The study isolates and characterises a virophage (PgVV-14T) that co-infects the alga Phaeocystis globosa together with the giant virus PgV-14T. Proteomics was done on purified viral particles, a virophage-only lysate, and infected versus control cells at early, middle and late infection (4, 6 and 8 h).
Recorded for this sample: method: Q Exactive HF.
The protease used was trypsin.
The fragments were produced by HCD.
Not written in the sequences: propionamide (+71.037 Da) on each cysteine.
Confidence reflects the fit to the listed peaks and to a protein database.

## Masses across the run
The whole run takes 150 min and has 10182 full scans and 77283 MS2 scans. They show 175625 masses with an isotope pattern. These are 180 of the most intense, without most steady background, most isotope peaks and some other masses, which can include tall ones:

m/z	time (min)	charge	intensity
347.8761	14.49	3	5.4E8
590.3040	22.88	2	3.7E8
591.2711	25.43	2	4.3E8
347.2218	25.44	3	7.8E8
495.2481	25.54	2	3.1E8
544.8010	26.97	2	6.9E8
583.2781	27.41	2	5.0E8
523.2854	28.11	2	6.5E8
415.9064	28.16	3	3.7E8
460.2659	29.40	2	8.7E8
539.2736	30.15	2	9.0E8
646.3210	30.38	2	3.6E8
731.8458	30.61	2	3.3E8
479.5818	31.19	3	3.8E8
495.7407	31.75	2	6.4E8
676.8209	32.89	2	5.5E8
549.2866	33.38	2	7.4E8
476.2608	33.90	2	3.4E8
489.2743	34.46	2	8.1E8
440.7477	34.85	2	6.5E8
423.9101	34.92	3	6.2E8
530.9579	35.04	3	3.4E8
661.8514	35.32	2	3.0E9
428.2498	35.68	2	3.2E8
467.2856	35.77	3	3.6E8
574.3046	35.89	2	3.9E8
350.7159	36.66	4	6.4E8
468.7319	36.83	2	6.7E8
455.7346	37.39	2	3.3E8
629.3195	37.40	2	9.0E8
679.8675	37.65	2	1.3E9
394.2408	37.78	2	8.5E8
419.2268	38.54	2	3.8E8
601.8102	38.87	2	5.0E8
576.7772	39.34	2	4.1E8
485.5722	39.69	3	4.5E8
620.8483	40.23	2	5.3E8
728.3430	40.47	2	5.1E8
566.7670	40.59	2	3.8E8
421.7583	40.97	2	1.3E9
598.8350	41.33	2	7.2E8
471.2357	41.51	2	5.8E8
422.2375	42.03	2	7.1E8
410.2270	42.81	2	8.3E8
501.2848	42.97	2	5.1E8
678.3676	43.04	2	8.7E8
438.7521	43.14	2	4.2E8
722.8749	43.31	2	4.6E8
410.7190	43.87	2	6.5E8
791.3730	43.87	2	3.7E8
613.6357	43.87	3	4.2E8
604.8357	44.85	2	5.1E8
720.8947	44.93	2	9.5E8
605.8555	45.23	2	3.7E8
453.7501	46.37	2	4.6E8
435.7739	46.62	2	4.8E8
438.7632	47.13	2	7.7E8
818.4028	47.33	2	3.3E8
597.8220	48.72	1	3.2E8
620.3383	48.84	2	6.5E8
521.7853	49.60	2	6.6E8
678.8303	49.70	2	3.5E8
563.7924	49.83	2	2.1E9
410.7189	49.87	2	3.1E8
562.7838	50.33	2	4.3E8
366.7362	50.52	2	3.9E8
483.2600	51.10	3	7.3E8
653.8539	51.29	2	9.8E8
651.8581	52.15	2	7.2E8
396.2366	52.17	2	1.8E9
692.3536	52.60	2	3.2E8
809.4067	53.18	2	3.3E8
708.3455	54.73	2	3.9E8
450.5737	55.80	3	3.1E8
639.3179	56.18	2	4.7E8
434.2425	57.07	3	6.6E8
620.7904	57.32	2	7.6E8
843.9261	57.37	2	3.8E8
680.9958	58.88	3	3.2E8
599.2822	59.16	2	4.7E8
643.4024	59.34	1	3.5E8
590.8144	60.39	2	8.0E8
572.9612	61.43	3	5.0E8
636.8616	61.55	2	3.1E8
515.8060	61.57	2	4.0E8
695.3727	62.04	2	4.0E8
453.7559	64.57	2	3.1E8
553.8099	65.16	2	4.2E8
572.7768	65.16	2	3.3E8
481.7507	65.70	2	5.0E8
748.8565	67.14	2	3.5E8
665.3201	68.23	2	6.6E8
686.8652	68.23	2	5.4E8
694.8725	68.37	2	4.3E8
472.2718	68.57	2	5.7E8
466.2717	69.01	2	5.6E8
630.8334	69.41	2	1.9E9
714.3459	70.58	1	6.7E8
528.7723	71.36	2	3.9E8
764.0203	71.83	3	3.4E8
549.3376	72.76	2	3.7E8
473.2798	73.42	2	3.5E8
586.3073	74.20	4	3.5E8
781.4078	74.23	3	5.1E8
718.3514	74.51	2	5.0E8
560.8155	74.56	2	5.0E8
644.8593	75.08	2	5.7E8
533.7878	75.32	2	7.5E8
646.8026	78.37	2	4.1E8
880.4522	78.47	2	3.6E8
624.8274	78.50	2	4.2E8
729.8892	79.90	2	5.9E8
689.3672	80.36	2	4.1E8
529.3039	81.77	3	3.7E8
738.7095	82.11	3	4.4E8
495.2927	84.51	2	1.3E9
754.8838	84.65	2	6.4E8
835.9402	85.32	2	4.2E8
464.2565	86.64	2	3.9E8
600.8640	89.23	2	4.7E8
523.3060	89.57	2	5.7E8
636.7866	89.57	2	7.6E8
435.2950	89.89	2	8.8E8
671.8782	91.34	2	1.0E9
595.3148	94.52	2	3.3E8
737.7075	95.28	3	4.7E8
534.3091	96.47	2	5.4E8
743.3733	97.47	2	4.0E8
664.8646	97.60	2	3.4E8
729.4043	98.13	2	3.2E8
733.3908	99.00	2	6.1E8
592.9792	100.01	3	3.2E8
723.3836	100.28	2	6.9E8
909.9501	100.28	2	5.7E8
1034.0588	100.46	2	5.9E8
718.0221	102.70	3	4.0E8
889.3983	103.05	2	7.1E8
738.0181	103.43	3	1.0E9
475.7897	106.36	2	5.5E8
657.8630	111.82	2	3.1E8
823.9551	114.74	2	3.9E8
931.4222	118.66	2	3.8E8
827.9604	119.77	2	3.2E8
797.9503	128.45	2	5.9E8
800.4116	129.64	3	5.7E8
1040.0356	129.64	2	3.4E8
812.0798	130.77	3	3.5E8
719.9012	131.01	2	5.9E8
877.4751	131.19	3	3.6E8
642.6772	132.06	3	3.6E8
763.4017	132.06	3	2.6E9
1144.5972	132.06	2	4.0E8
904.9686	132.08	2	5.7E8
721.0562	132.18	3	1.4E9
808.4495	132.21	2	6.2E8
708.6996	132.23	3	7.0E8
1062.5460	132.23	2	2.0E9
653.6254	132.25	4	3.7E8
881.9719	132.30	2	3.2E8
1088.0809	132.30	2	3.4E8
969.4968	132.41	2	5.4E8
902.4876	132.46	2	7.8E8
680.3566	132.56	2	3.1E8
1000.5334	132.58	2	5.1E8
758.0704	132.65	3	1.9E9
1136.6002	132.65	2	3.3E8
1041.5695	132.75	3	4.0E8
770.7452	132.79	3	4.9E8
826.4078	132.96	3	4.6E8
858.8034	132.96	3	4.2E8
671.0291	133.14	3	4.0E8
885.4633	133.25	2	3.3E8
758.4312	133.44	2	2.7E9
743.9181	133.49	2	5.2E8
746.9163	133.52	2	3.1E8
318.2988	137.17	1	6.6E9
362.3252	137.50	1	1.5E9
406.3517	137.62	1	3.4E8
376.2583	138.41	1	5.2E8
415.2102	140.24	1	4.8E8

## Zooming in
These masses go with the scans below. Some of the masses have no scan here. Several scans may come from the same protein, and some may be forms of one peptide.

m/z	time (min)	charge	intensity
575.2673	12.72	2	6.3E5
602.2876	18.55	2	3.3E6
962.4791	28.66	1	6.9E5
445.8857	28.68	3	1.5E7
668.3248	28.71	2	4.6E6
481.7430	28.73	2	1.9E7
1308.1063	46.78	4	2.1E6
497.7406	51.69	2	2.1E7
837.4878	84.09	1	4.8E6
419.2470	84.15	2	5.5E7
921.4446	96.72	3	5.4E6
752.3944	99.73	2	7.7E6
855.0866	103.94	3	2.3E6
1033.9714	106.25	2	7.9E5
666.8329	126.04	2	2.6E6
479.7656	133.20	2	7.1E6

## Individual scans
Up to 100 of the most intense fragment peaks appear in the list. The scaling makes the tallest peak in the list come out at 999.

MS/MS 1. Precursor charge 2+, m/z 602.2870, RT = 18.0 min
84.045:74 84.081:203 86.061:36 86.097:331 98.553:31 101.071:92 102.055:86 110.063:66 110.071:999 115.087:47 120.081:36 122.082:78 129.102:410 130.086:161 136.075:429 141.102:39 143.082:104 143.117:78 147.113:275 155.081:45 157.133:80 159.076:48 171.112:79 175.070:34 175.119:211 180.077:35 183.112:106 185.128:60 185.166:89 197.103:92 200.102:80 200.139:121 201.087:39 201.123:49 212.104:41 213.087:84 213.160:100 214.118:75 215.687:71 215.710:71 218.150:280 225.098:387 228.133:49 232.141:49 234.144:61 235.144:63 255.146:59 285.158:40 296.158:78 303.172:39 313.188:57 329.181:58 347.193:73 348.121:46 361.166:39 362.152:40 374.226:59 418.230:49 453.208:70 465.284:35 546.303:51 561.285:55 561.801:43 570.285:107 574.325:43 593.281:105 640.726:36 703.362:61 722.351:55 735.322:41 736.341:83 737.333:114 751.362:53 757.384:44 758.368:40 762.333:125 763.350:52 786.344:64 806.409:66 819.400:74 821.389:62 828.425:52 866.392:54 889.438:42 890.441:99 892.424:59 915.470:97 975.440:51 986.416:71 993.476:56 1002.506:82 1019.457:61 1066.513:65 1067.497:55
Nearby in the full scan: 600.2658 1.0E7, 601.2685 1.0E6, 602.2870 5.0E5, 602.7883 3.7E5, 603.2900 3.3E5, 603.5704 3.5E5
Best candidate: HSLDSM[+15.9949]VAEAK
Probability correct: 0.99
Alternatives: -
Source protein: Delta-aminolevulinic acid dehydratase (PANT1444_LOCUS9313, A0A7S0EJM0, Phaeocystis antarctica)
Peak assignments:
ion	m/z
imm(H)	110.071
y1-18	129.102
b2	225.098
imm(L/I)	86.097
y2	218.150
y1	147.113
imm(K-17)	84.081
y1-17	130.086
y2-18	200.139
parent-64^2	570.285
parent-18^2	593.281
a2	197.103
imm(E)	102.055
y10-64	1002.506
imm(E-18)	84.045
y3	347.193
b9	986.416
b4	453.208
y10	1066.513
b7	786.344
y3-18	329.181
b7-64	722.351
y8	866.392
y7	751.362
y4	418.230
y2-17	201.123

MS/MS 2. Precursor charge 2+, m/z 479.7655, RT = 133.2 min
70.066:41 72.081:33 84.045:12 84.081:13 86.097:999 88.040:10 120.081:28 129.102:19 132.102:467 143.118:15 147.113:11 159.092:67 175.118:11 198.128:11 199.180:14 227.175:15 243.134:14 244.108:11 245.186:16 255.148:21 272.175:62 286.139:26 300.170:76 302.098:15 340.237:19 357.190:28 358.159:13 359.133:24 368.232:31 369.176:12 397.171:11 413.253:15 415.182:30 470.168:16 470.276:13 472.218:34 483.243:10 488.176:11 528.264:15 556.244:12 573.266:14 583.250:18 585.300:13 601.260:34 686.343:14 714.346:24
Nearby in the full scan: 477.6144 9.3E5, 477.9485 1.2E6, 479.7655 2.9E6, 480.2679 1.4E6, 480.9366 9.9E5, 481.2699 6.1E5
Best candidate: no confident match

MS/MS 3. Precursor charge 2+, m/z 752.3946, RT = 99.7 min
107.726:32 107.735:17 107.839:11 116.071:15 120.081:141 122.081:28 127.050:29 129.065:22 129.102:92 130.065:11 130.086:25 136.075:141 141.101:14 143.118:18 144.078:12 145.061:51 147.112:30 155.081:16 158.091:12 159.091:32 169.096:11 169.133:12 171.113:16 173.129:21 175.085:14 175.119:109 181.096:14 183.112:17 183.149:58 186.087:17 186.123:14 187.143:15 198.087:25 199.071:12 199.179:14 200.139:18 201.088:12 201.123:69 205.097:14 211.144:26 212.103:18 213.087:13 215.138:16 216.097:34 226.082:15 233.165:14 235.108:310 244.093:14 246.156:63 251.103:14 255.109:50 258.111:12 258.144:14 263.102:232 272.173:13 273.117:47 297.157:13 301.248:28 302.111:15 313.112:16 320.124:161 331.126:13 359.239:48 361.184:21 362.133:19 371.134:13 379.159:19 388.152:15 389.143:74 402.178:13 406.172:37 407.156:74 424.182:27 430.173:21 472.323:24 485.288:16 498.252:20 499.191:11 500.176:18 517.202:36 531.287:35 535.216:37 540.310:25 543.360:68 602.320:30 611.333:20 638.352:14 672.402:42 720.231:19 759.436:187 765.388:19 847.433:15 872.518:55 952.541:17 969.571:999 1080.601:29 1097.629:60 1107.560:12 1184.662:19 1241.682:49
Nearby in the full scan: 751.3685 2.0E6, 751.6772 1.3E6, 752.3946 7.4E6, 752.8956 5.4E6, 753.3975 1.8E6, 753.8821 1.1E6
Best candidate: DFGSQPISEALIAR
Probability correct: 0.99
Alternatives: -
Source protein: Tryptophan--tRNA ligase, cytoplasmic (PANT1444_LOCUS5447, A0A7S0E8S0, Phaeocystis antarctica)
Peak assignments:
ion	m/z
y9	969.571
a2	235.108
b2	263.102
y7	759.436
b3	320.124
imm(F)	120.081
y1	175.119
b4	407.156
b4-18	389.143
int. IS	201.123
y5	543.360
y2	246.156
y10	1097.629
int. PI-28	183.149
y8	872.518
int. GS	145.061
int. GSQ-18	255.109
y12	1241.682
y3	359.239
int. GSQ	273.117
y6	672.402
b5	535.216
b5-18	517.202
int. SQ	216.097
int. GS-18	127.050
y10-17	1080.601
int. PI	211.144
int. SQ-18	198.087
y10-18^2	540.310
y4	472.323
int. IS-28	173.129
int. PISEA	498.252
y11	1184.662
a4	379.159
y9-17	952.541
int. IS-18	183.112
y9^2	485.288
b3-18	302.111
int. FG	205.097
int. EA	201.088
y1-17	158.091

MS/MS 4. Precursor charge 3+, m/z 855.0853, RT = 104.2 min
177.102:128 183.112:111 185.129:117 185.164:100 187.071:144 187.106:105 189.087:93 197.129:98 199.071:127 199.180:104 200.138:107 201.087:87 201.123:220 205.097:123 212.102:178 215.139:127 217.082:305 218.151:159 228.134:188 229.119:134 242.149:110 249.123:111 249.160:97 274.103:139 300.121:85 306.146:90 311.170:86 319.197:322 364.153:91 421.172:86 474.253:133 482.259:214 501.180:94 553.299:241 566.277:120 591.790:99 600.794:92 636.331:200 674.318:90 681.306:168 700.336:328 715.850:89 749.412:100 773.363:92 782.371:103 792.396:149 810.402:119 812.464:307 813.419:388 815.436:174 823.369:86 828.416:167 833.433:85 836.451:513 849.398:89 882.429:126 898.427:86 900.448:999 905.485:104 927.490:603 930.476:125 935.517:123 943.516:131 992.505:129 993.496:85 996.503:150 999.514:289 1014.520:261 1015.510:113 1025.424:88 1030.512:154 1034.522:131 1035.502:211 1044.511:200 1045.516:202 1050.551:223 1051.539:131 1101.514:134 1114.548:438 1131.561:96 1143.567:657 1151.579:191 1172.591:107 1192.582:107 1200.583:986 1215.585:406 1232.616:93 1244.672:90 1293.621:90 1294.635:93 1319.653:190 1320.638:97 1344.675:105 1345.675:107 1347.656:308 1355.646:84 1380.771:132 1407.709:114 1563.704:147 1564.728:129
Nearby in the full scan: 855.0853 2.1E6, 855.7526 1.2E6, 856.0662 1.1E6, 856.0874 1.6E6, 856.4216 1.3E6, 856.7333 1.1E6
Best candidate: VGAIRDSLDSEGFTDVSIM[+15.9949]AYTAK isolated at M+1
Probability correct: 0.99
Alternatives: -
Source protein: Delta-aminolevulinic acid dehydratase (PANT1444_LOCUS9313, A0A7S0EJM0, Phaeocystis antarctica)
Peak assignments:
ion	m/z
y8	900.448
b12	1200.583
b11	1143.567
b9	927.490
y8-64	836.451
y10	1114.548
y11	1215.585
y7	813.419
y6	700.336
y3	319.197
b13	1347.656
b8	812.464
int. SE	217.082
y9	999.514
b10	1014.520
y5	553.299
y10-64	1050.551
y2-17	201.123
y4	482.259
y6-64	636.331
a13	1319.653
b3	228.134
y2	218.151
b10-18	996.503
b15	1563.704
int. EG	187.071
int. SEG	274.103
int. LD	229.119
int. GF-28	177.102
int. SE-18	199.071
y8-18	882.429
y9-64	935.517
int. GF	205.097
int. AI	185.129
int. FT	249.123
int. GAI	242.149
a12	1172.591
y12-18+i	1345.675
a3	200.138
y12-18	1344.675
int. VS	187.106
b15^2	782.371
b12-18^2	591.790
b5^2	249.160
int. SE-28	189.087
b12^2	600.794
b15-18^2	773.363
int. FTD	364.153
b13^2	674.318
int. GFT	306.146
b14-18^2	715.850
int. SEGF	421.172

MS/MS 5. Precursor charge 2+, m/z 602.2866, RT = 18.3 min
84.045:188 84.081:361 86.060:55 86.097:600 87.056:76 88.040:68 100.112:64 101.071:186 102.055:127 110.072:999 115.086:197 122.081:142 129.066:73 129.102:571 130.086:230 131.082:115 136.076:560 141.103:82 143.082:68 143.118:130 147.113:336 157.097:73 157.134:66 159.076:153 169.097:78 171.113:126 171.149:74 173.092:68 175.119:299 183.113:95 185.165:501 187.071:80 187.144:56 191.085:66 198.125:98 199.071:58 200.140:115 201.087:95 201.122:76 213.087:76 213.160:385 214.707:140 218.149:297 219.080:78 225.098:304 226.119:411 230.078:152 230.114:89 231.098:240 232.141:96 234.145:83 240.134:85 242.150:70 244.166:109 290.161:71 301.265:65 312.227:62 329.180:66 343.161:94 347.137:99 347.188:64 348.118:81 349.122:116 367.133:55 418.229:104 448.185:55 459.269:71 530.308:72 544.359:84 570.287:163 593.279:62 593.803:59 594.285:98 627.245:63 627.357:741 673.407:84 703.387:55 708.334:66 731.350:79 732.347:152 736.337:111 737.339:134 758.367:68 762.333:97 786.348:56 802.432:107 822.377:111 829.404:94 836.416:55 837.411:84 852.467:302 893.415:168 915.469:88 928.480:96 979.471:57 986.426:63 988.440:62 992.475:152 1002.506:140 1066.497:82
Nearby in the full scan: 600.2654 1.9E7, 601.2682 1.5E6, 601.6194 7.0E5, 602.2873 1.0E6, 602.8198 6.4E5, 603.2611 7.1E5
The same precursor as scan 1 and at about the same time. Recurring here: scan 1's b2, b7, b9, y1, y2, y3, y4 and y10.
Best candidate: HSLDSM[+15.9949]VAEAK
Probability correct: 0.99
Alternatives: -
Source protein: Delta-aminolevulinic acid dehydratase (PANT1444_LOCUS9313, A0A7S0EJM0, Phaeocystis antarctica)
Peak assignments:
ion	m/z
imm(H)	110.072
imm(L/I)	86.097
y1-18	129.102
imm(K-17)	84.081
y1	147.113
b2	225.098
y2	218.149
y1-17	130.086
imm(E-18)	84.045
parent-64^2	570.287
y10-64	1002.506
imm(E)	102.055
y2-18	200.140
y4	418.229
y10	1066.497
y2-17	201.122
imm(D)	88.040
y3-18	329.180
y3	347.188
b9	986.426
parent-18^2	593.279
y9	979.471
b7	786.348

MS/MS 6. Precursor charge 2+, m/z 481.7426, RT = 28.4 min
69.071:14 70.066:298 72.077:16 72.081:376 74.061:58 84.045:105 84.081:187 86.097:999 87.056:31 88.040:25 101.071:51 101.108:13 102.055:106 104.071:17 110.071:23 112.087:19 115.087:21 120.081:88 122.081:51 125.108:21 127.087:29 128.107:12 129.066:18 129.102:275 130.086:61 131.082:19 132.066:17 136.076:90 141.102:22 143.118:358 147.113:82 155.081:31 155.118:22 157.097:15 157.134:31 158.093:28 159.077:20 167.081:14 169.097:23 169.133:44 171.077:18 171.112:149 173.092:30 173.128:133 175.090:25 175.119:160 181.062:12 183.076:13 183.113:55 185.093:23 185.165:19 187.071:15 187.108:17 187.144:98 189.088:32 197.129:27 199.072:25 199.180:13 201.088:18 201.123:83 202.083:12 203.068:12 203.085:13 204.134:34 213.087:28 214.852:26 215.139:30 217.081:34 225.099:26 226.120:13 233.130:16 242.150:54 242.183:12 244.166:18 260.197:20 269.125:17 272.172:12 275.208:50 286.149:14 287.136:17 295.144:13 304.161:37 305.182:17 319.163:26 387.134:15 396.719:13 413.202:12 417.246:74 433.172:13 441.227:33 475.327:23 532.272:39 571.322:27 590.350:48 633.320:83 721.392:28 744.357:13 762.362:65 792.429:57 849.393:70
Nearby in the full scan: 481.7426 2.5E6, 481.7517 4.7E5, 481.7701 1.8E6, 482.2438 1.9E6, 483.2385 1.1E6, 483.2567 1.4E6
Best candidate: LSETDIER
Probability correct: 0.99
Alternatives: -
Source protein: Molecular chaperone DnaK (PANT1444_LOCUS8561, A0A7S0EIE2, Phaeocystis antarctica)
Peak assignments:
ion	m/z
imm(L/I)	86.097
y1	175.119
a2	173.128
imm(E)	102.055
imm(E-18)	84.045
y5	633.320
b2	201.123
y3	417.246
y7	849.393
y6	762.362
imm(T)	74.061
b2-18	183.113
y4	532.272
y2	304.161
y1-17	158.093
imm(D)	88.040
imm(R-17)	112.087
y2-17	287.136
y2-18	286.149
y6-18	744.357
b4-18	413.202

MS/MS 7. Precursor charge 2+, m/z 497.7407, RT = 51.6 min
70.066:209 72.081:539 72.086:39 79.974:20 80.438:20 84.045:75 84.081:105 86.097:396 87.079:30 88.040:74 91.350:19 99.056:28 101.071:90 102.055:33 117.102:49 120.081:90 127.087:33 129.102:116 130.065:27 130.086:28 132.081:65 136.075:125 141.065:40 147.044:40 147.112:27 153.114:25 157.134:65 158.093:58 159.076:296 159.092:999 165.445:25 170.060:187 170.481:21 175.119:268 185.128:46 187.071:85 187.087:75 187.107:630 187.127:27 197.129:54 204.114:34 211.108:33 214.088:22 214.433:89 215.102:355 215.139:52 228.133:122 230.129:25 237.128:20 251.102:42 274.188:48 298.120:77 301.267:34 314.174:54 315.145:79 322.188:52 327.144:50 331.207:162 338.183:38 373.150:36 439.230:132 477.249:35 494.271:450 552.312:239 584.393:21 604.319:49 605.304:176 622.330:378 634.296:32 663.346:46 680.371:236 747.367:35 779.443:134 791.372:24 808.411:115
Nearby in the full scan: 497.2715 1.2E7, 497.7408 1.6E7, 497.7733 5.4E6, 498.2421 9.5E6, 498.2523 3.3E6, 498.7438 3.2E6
Best candidate: DAWQYGVR
Probability correct: 0.99
Alternatives: -
Source protein: Delta-aminolevulinic acid dehydratase (PANT1444_LOCUS9313, A0A7S0EJM0, Phaeocystis antarctica)
Peak assignments:
ion	m/z
imm(W)	159.092
imm(V)	72.081
y4	494.271
y5	622.330
a2	159.076
y1	175.119
y5-17	605.304
y3	331.207
imm(Y)	136.075
y6	808.411
imm(Q)	101.071
b2	187.071
int. WQ	315.145
imm(Q-17)	84.045
a1	88.040
y1-17	158.093
y2	274.188
b3	373.150
y4-17	477.249

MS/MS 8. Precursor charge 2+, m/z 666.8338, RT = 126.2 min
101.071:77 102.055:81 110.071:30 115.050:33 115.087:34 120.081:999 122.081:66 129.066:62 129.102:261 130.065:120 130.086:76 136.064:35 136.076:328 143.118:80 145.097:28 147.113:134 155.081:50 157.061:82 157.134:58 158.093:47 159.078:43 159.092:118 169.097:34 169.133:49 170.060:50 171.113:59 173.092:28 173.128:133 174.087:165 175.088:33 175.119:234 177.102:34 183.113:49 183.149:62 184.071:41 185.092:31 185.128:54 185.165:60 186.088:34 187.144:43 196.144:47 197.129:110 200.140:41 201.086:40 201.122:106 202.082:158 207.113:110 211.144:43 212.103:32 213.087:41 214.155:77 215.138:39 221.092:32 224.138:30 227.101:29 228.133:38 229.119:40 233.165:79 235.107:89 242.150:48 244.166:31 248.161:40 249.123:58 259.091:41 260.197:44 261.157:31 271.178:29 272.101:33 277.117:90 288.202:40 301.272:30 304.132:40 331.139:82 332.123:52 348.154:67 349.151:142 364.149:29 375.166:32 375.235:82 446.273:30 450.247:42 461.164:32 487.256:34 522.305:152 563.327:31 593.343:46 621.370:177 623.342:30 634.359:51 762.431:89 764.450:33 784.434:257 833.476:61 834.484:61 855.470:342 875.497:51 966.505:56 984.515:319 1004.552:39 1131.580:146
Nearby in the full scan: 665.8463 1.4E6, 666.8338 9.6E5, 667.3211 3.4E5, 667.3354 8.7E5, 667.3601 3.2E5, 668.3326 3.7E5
Best candidate: NSFEAYVFSLR
Probability correct: 0.99
Alternatives: -
Source protein: Molecular chaperone DnaK (PANT1444_LOCUS8561, A0A7S0EIE2, Phaeocystis antarctica)
Peak assignments:
ion	m/z
imm(F)	120.081
y7	855.470
imm(Y)	136.076
y8	984.515
y6	784.434
y1	175.119
y5	621.370
a2	174.087
b2	202.082
y4	522.305
y9	1131.580
b3	349.151
int. SL-28	173.128
int. SF-28	207.113
int. SL	201.122
int. FE	277.117
int. SF	235.107
y3	375.235
b3-18	331.139
imm(E)	102.055
int. FEA	348.154
int. FE-28	249.123
y8-18	966.505
b3-17	332.123
int. SL-18	183.113
y1-17	158.093
b2-18	184.071
y2	288.202
int. EA	201.086
b4-17	461.164
y2-17	271.178
int. SFE	364.149
int. EA-28	173.092

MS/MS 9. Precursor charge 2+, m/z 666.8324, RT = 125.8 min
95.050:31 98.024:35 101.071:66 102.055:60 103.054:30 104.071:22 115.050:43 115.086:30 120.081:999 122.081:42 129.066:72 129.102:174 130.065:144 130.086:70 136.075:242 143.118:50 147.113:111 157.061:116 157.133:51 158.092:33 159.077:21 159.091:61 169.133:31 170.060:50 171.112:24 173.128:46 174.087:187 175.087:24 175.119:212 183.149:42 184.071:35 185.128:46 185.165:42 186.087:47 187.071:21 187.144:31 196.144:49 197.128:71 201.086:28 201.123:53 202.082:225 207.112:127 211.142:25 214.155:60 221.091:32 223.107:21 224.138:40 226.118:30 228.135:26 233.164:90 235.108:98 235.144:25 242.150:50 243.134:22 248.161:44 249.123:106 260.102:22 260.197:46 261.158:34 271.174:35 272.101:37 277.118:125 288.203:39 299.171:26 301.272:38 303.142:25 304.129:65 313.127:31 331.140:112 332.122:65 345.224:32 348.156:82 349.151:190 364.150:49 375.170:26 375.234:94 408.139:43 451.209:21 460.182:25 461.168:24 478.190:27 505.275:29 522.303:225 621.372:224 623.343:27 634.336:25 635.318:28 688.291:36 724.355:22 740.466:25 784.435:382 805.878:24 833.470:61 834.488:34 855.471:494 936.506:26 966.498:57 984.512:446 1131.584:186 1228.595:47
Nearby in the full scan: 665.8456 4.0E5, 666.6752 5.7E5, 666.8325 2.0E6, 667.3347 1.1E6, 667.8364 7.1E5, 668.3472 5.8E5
The same precursor as scan 8 and at about the same time. Shared peaks include that scan's y2, y3, y4, y5, y6, y7, y8 and y9.
Best candidate: NSFEAYVFSLR
Probability correct: 0.99
Alternatives: -
Source protein: Molecular chaperone DnaK (PANT1444_LOCUS8561, A0A7S0EIE2, Phaeocystis antarctica)
Peak assignments:
ion	m/z
imm(F)	120.081
y7	855.471
y8	984.512
y6	784.435
imm(Y)	136.075
b2	202.082
y4	522.303
y5	621.372
y1	175.119
b3	349.151
a2	174.087
y9	1131.584
int. SF-28	207.112
int. FE	277.118
b3-18	331.140
int. FE-28	249.123
int. SF	235.108
y3	375.234
int. FEA	348.156
b3-17	332.122
imm(E)	102.055
y8-18	966.498
int. SL	201.123
int. SFE	364.150
int. SL-28	173.128
y2	288.203
b2-18	184.071
y2-17	271.174
y1-17	158.092
y4-17	505.275
int. EA	201.086
b4	478.190
b4-18	460.182
b4-17	461.168

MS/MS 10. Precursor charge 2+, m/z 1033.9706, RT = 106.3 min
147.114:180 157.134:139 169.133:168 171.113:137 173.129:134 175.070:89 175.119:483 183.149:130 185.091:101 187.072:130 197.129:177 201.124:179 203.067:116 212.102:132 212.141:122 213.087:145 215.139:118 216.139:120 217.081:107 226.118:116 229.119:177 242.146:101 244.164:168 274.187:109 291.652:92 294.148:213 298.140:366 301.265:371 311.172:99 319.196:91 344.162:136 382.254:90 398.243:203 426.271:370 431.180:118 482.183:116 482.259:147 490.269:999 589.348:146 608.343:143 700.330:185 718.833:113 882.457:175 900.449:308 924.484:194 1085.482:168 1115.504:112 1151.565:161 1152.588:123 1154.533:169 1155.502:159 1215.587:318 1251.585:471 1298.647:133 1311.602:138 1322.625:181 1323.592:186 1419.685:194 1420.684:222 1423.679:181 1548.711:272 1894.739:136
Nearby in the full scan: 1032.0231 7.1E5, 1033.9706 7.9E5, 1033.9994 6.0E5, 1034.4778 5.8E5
Best candidate: DSLDSEGFTDVSIM[+15.9949]AYTAK isolated at M+1
Probability correct: 0.99
Alternatives: -
Source protein: Delta-aminolevulinic acid dehydratase (PANT1444_LOCUS9313, A0A7S0EJM0, Phaeocystis antarctica)
Peak assignments:
ion	m/z
b3-18	298.140
y11	1215.587
y8	900.449
y14	1548.711
y13+i	1420.684
y13	1419.685
y6	700.330
y1	147.114
y2-17	201.124
y4	482.259
b4	431.180
b2	203.067
y3	319.196
a2	175.070

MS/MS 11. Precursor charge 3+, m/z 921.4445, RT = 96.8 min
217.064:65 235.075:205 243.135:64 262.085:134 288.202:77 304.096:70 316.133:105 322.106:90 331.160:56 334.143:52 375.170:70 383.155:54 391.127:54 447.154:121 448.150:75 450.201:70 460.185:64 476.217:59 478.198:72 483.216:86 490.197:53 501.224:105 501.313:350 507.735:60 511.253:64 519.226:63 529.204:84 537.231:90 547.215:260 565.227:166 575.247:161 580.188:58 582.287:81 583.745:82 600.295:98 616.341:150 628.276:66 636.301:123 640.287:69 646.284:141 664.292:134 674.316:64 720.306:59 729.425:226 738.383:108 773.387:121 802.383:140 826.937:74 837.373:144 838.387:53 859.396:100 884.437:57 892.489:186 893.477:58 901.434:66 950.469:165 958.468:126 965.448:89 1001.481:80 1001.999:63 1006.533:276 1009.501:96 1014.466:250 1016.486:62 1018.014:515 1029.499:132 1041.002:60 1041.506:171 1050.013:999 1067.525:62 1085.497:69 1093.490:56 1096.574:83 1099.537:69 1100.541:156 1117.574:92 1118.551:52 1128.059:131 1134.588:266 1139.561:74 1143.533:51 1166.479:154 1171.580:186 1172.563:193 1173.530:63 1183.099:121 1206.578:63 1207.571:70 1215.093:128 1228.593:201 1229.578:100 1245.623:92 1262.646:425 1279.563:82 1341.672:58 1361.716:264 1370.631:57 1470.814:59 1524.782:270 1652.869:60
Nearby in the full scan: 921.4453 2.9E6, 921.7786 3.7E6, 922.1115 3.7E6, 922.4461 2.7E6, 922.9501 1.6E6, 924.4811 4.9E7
Best candidate: NMITGAATM[+31.9898]DGAILVVSAPDGPM[+15.9949]PQTR
Probability correct: 0.25
Alternatives: NM[+31.9898]ITGAATMDGAILVVSAPDGPM[+15.9949]PQTR (confidence 0.10)
The doubt is over which residue is modified.
Source protein: Tr-type G domain-containing protein (PANT1444_LOCUS456, A0A7S0DXF3, Phaeocystis antarctica), if the peptide is right
Peak assignments (first sequence):
ion	m/z
y9	1014.466
y9-64	950.469
b12	1166.479
y7	802.383
y12^2	636.301
y7-64	738.383
b13	1279.563
y8-18^2	450.201
y10	1085.497
y9^2	507.735
y23-17^2	1143.533

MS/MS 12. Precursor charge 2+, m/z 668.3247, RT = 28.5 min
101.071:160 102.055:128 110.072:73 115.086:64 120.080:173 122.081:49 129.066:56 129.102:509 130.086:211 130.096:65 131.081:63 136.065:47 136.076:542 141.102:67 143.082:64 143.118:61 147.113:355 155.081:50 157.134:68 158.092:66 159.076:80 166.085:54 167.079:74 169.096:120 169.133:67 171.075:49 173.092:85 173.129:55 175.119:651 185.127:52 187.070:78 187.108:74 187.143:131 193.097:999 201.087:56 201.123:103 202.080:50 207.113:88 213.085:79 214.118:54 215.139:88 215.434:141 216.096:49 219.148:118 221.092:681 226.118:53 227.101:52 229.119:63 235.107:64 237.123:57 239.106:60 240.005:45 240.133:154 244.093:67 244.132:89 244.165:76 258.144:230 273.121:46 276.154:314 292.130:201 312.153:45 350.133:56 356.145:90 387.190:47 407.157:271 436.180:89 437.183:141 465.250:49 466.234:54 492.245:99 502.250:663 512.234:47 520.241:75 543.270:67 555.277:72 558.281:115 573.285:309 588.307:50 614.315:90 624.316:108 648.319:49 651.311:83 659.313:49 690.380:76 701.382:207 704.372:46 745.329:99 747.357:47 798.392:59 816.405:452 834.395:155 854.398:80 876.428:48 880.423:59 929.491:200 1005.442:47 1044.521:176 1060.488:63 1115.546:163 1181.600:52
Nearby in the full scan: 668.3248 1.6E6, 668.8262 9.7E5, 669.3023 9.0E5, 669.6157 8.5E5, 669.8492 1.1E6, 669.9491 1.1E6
Best candidate: GYADIDKAPEEK
Probability correct: 0.99
Alternatives: -
Source protein: Tr-type G domain-containing protein (PANT1444_LOCUS456, A0A7S0DXF3, Phaeocystis antarctica)
Peak assignments:
ion	m/z
a2	193.097
b2	221.092
y4	502.250
imm(Y)	136.076
y1-18	129.102
y7	816.405
y1	147.113
y2	276.154
y5	573.285
b4	407.157
y2-18	258.144
y1-17	130.086
y6	701.382
b3	292.130
y8	929.491
y9	1044.521
y10	1115.546
b8	834.395
imm(E)	102.055
int. AP	169.096
y10^2	558.281
int. DI-28	201.123
a5	492.245
int. PEE	356.145
int. YA-28	207.113
int. AD-28	159.076
int. AD	187.070
b5	520.241
y5-18	555.277
int. AP-28	141.102
int. YA	235.107
int. DI	229.119
b10	1060.488
y7-18	798.392
int. YAD	350.133
b9^2	466.234
int. PE	227.101
parent-18^2	659.313
y8^2	465.250
y3-18	387.190

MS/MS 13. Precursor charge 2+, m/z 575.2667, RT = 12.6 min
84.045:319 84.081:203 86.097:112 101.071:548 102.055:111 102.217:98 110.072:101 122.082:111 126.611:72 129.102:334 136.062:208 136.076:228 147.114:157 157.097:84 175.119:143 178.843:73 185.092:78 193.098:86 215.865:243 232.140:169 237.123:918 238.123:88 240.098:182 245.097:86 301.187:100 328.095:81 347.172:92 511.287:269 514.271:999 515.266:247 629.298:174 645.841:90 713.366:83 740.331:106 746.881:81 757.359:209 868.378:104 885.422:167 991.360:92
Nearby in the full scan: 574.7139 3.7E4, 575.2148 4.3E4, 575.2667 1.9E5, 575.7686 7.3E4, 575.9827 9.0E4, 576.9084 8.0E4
Best candidate: TYQQDPANGR
Probability correct: 0.95
Alternatives: -
Source protein: Delta-aminolevulinic acid dehydratase (PANT1444_LOCUS9313, A0A7S0EJM0, Phaeocystis antarctica)
Peak assignments:
ion	m/z
y5	514.271
a2	237.123
imm(Q)	101.071
imm(Q-17)	84.045
imm(Y)	136.076
y7	757.359
y6	629.298
y2	232.140
y8	885.422
y1	175.119
y7-17	740.331

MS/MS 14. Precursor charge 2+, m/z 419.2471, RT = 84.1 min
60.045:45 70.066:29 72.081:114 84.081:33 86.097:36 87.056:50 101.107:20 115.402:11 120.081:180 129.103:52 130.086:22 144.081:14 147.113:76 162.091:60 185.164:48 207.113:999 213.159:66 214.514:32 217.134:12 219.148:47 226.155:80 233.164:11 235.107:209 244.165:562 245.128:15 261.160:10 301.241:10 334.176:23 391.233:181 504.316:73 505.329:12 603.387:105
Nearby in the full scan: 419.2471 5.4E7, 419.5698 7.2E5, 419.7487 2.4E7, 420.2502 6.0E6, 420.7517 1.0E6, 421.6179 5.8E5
Best candidate: SFVIFPK
Probability correct: 0.99
Alternatives: -
Source protein: Delta-aminolevulinic acid dehydratase (PANT1444_LOCUS9313, A0A7S0EJM0, Phaeocystis antarctica)
Peak assignments:
ion	m/z
a2	207.113
y2	244.165
b2	235.107
y3	391.233
imm(F)	120.081
imm(V)	72.081
y5	603.387
y2-18	226.155
y1	147.113
y4	504.316
int. VI	213.159
y1-18	129.103
int. VI-28	185.164
a1	60.045
imm(L/I)	86.097
imm(K-17)	84.081
imm(P)	70.066
b3	334.176
y1-17	130.086
imm(K)	101.107
int. FP	245.128
int. FP-28	217.134
int. IF-28	233.164
int. IF	261.160

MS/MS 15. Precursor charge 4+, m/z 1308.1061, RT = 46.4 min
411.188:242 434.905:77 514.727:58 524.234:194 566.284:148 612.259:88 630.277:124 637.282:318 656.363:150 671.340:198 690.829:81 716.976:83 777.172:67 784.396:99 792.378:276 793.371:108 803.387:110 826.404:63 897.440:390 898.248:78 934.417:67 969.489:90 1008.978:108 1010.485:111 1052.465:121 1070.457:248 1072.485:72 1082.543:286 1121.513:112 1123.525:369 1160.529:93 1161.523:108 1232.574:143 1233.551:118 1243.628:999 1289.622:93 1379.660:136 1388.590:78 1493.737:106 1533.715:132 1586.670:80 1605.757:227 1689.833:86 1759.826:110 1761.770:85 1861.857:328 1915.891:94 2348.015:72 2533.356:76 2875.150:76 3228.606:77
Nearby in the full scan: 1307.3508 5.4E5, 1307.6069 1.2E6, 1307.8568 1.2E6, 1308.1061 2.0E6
Best candidate: no reliable match

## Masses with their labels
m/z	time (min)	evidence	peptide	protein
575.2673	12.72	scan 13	TYQQDPANGR	Delta-aminolevulinic acid dehydratase (A0A7S0EJM0)
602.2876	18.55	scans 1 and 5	HSLDSM[+15.9949]VAEAK	Delta-aminolevulinic acid dehydratase (A0A7S0EJM0)
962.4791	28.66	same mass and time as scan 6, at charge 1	LSETDIER	Molecular chaperone DnaK (A0A7S0EIE2)
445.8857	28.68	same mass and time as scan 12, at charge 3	GYADIDKAPEEK	Tr-type G domain-containing protein (A0A7S0DXF3)
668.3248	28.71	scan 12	GYADIDKAPEEK	Tr-type G domain-containing protein (A0A7S0DXF3)
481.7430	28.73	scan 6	LSETDIER	Molecular chaperone DnaK (A0A7S0EIE2)
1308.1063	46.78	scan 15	unknown	-
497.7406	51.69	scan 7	DAWQYGVR	Delta-aminolevulinic acid dehydratase (A0A7S0EJM0)
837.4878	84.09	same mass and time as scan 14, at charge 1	SFVIFPK	Delta-aminolevulinic acid dehydratase (A0A7S0EJM0)
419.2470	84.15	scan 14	SFVIFPK	Delta-aminolevulinic acid dehydratase (A0A7S0EJM0)
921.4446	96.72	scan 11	NMITGAATM[+31.9898]DGAILVVSAPDGPM[+15.9949]PQTR (only a guess)	Tr-type G domain-containing protein (A0A7S0DXF3), if the peptide is right
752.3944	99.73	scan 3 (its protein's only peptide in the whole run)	DFGSQPISEALIAR	Tryptophan--tRNA ligase, cytoplasmic (A0A7S0E8S0) (rests on one peptide)
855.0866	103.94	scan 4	VGAIRDSLDSEGFTDVSIM[+15.9949]AYTAK isolated at M+1	Delta-aminolevulinic acid dehydratase (A0A7S0EJM0)
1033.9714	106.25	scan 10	DSLDSEGFTDVSIM[+15.9949]AYTAK isolated at M+1	Delta-aminolevulinic acid dehydratase (A0A7S0EJM0)
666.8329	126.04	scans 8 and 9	NSFEAYVFSLR	Molecular chaperone DnaK (A0A7S0EIE2)
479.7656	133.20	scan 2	unknown	-

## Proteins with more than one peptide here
- Scans 1, 4, 5, 7, 10, 13 and 14: 6 peptides of Delta-aminolevulinic acid dehydratase (PANT1444_LOCUS9313, A0A7S0EJM0, Phaeocystis antarctica). These scans cover residues 117-142, 235-258 and 282-291 of its 391 residues.
- Scans 6, 8 and 9: 2 peptides of Molecular chaperone DnaK (PANT1444_LOCUS8561, A0A7S0EIE2, Phaeocystis antarctica). These scans cover residues 71-78 and 101-111 of its 215 residues.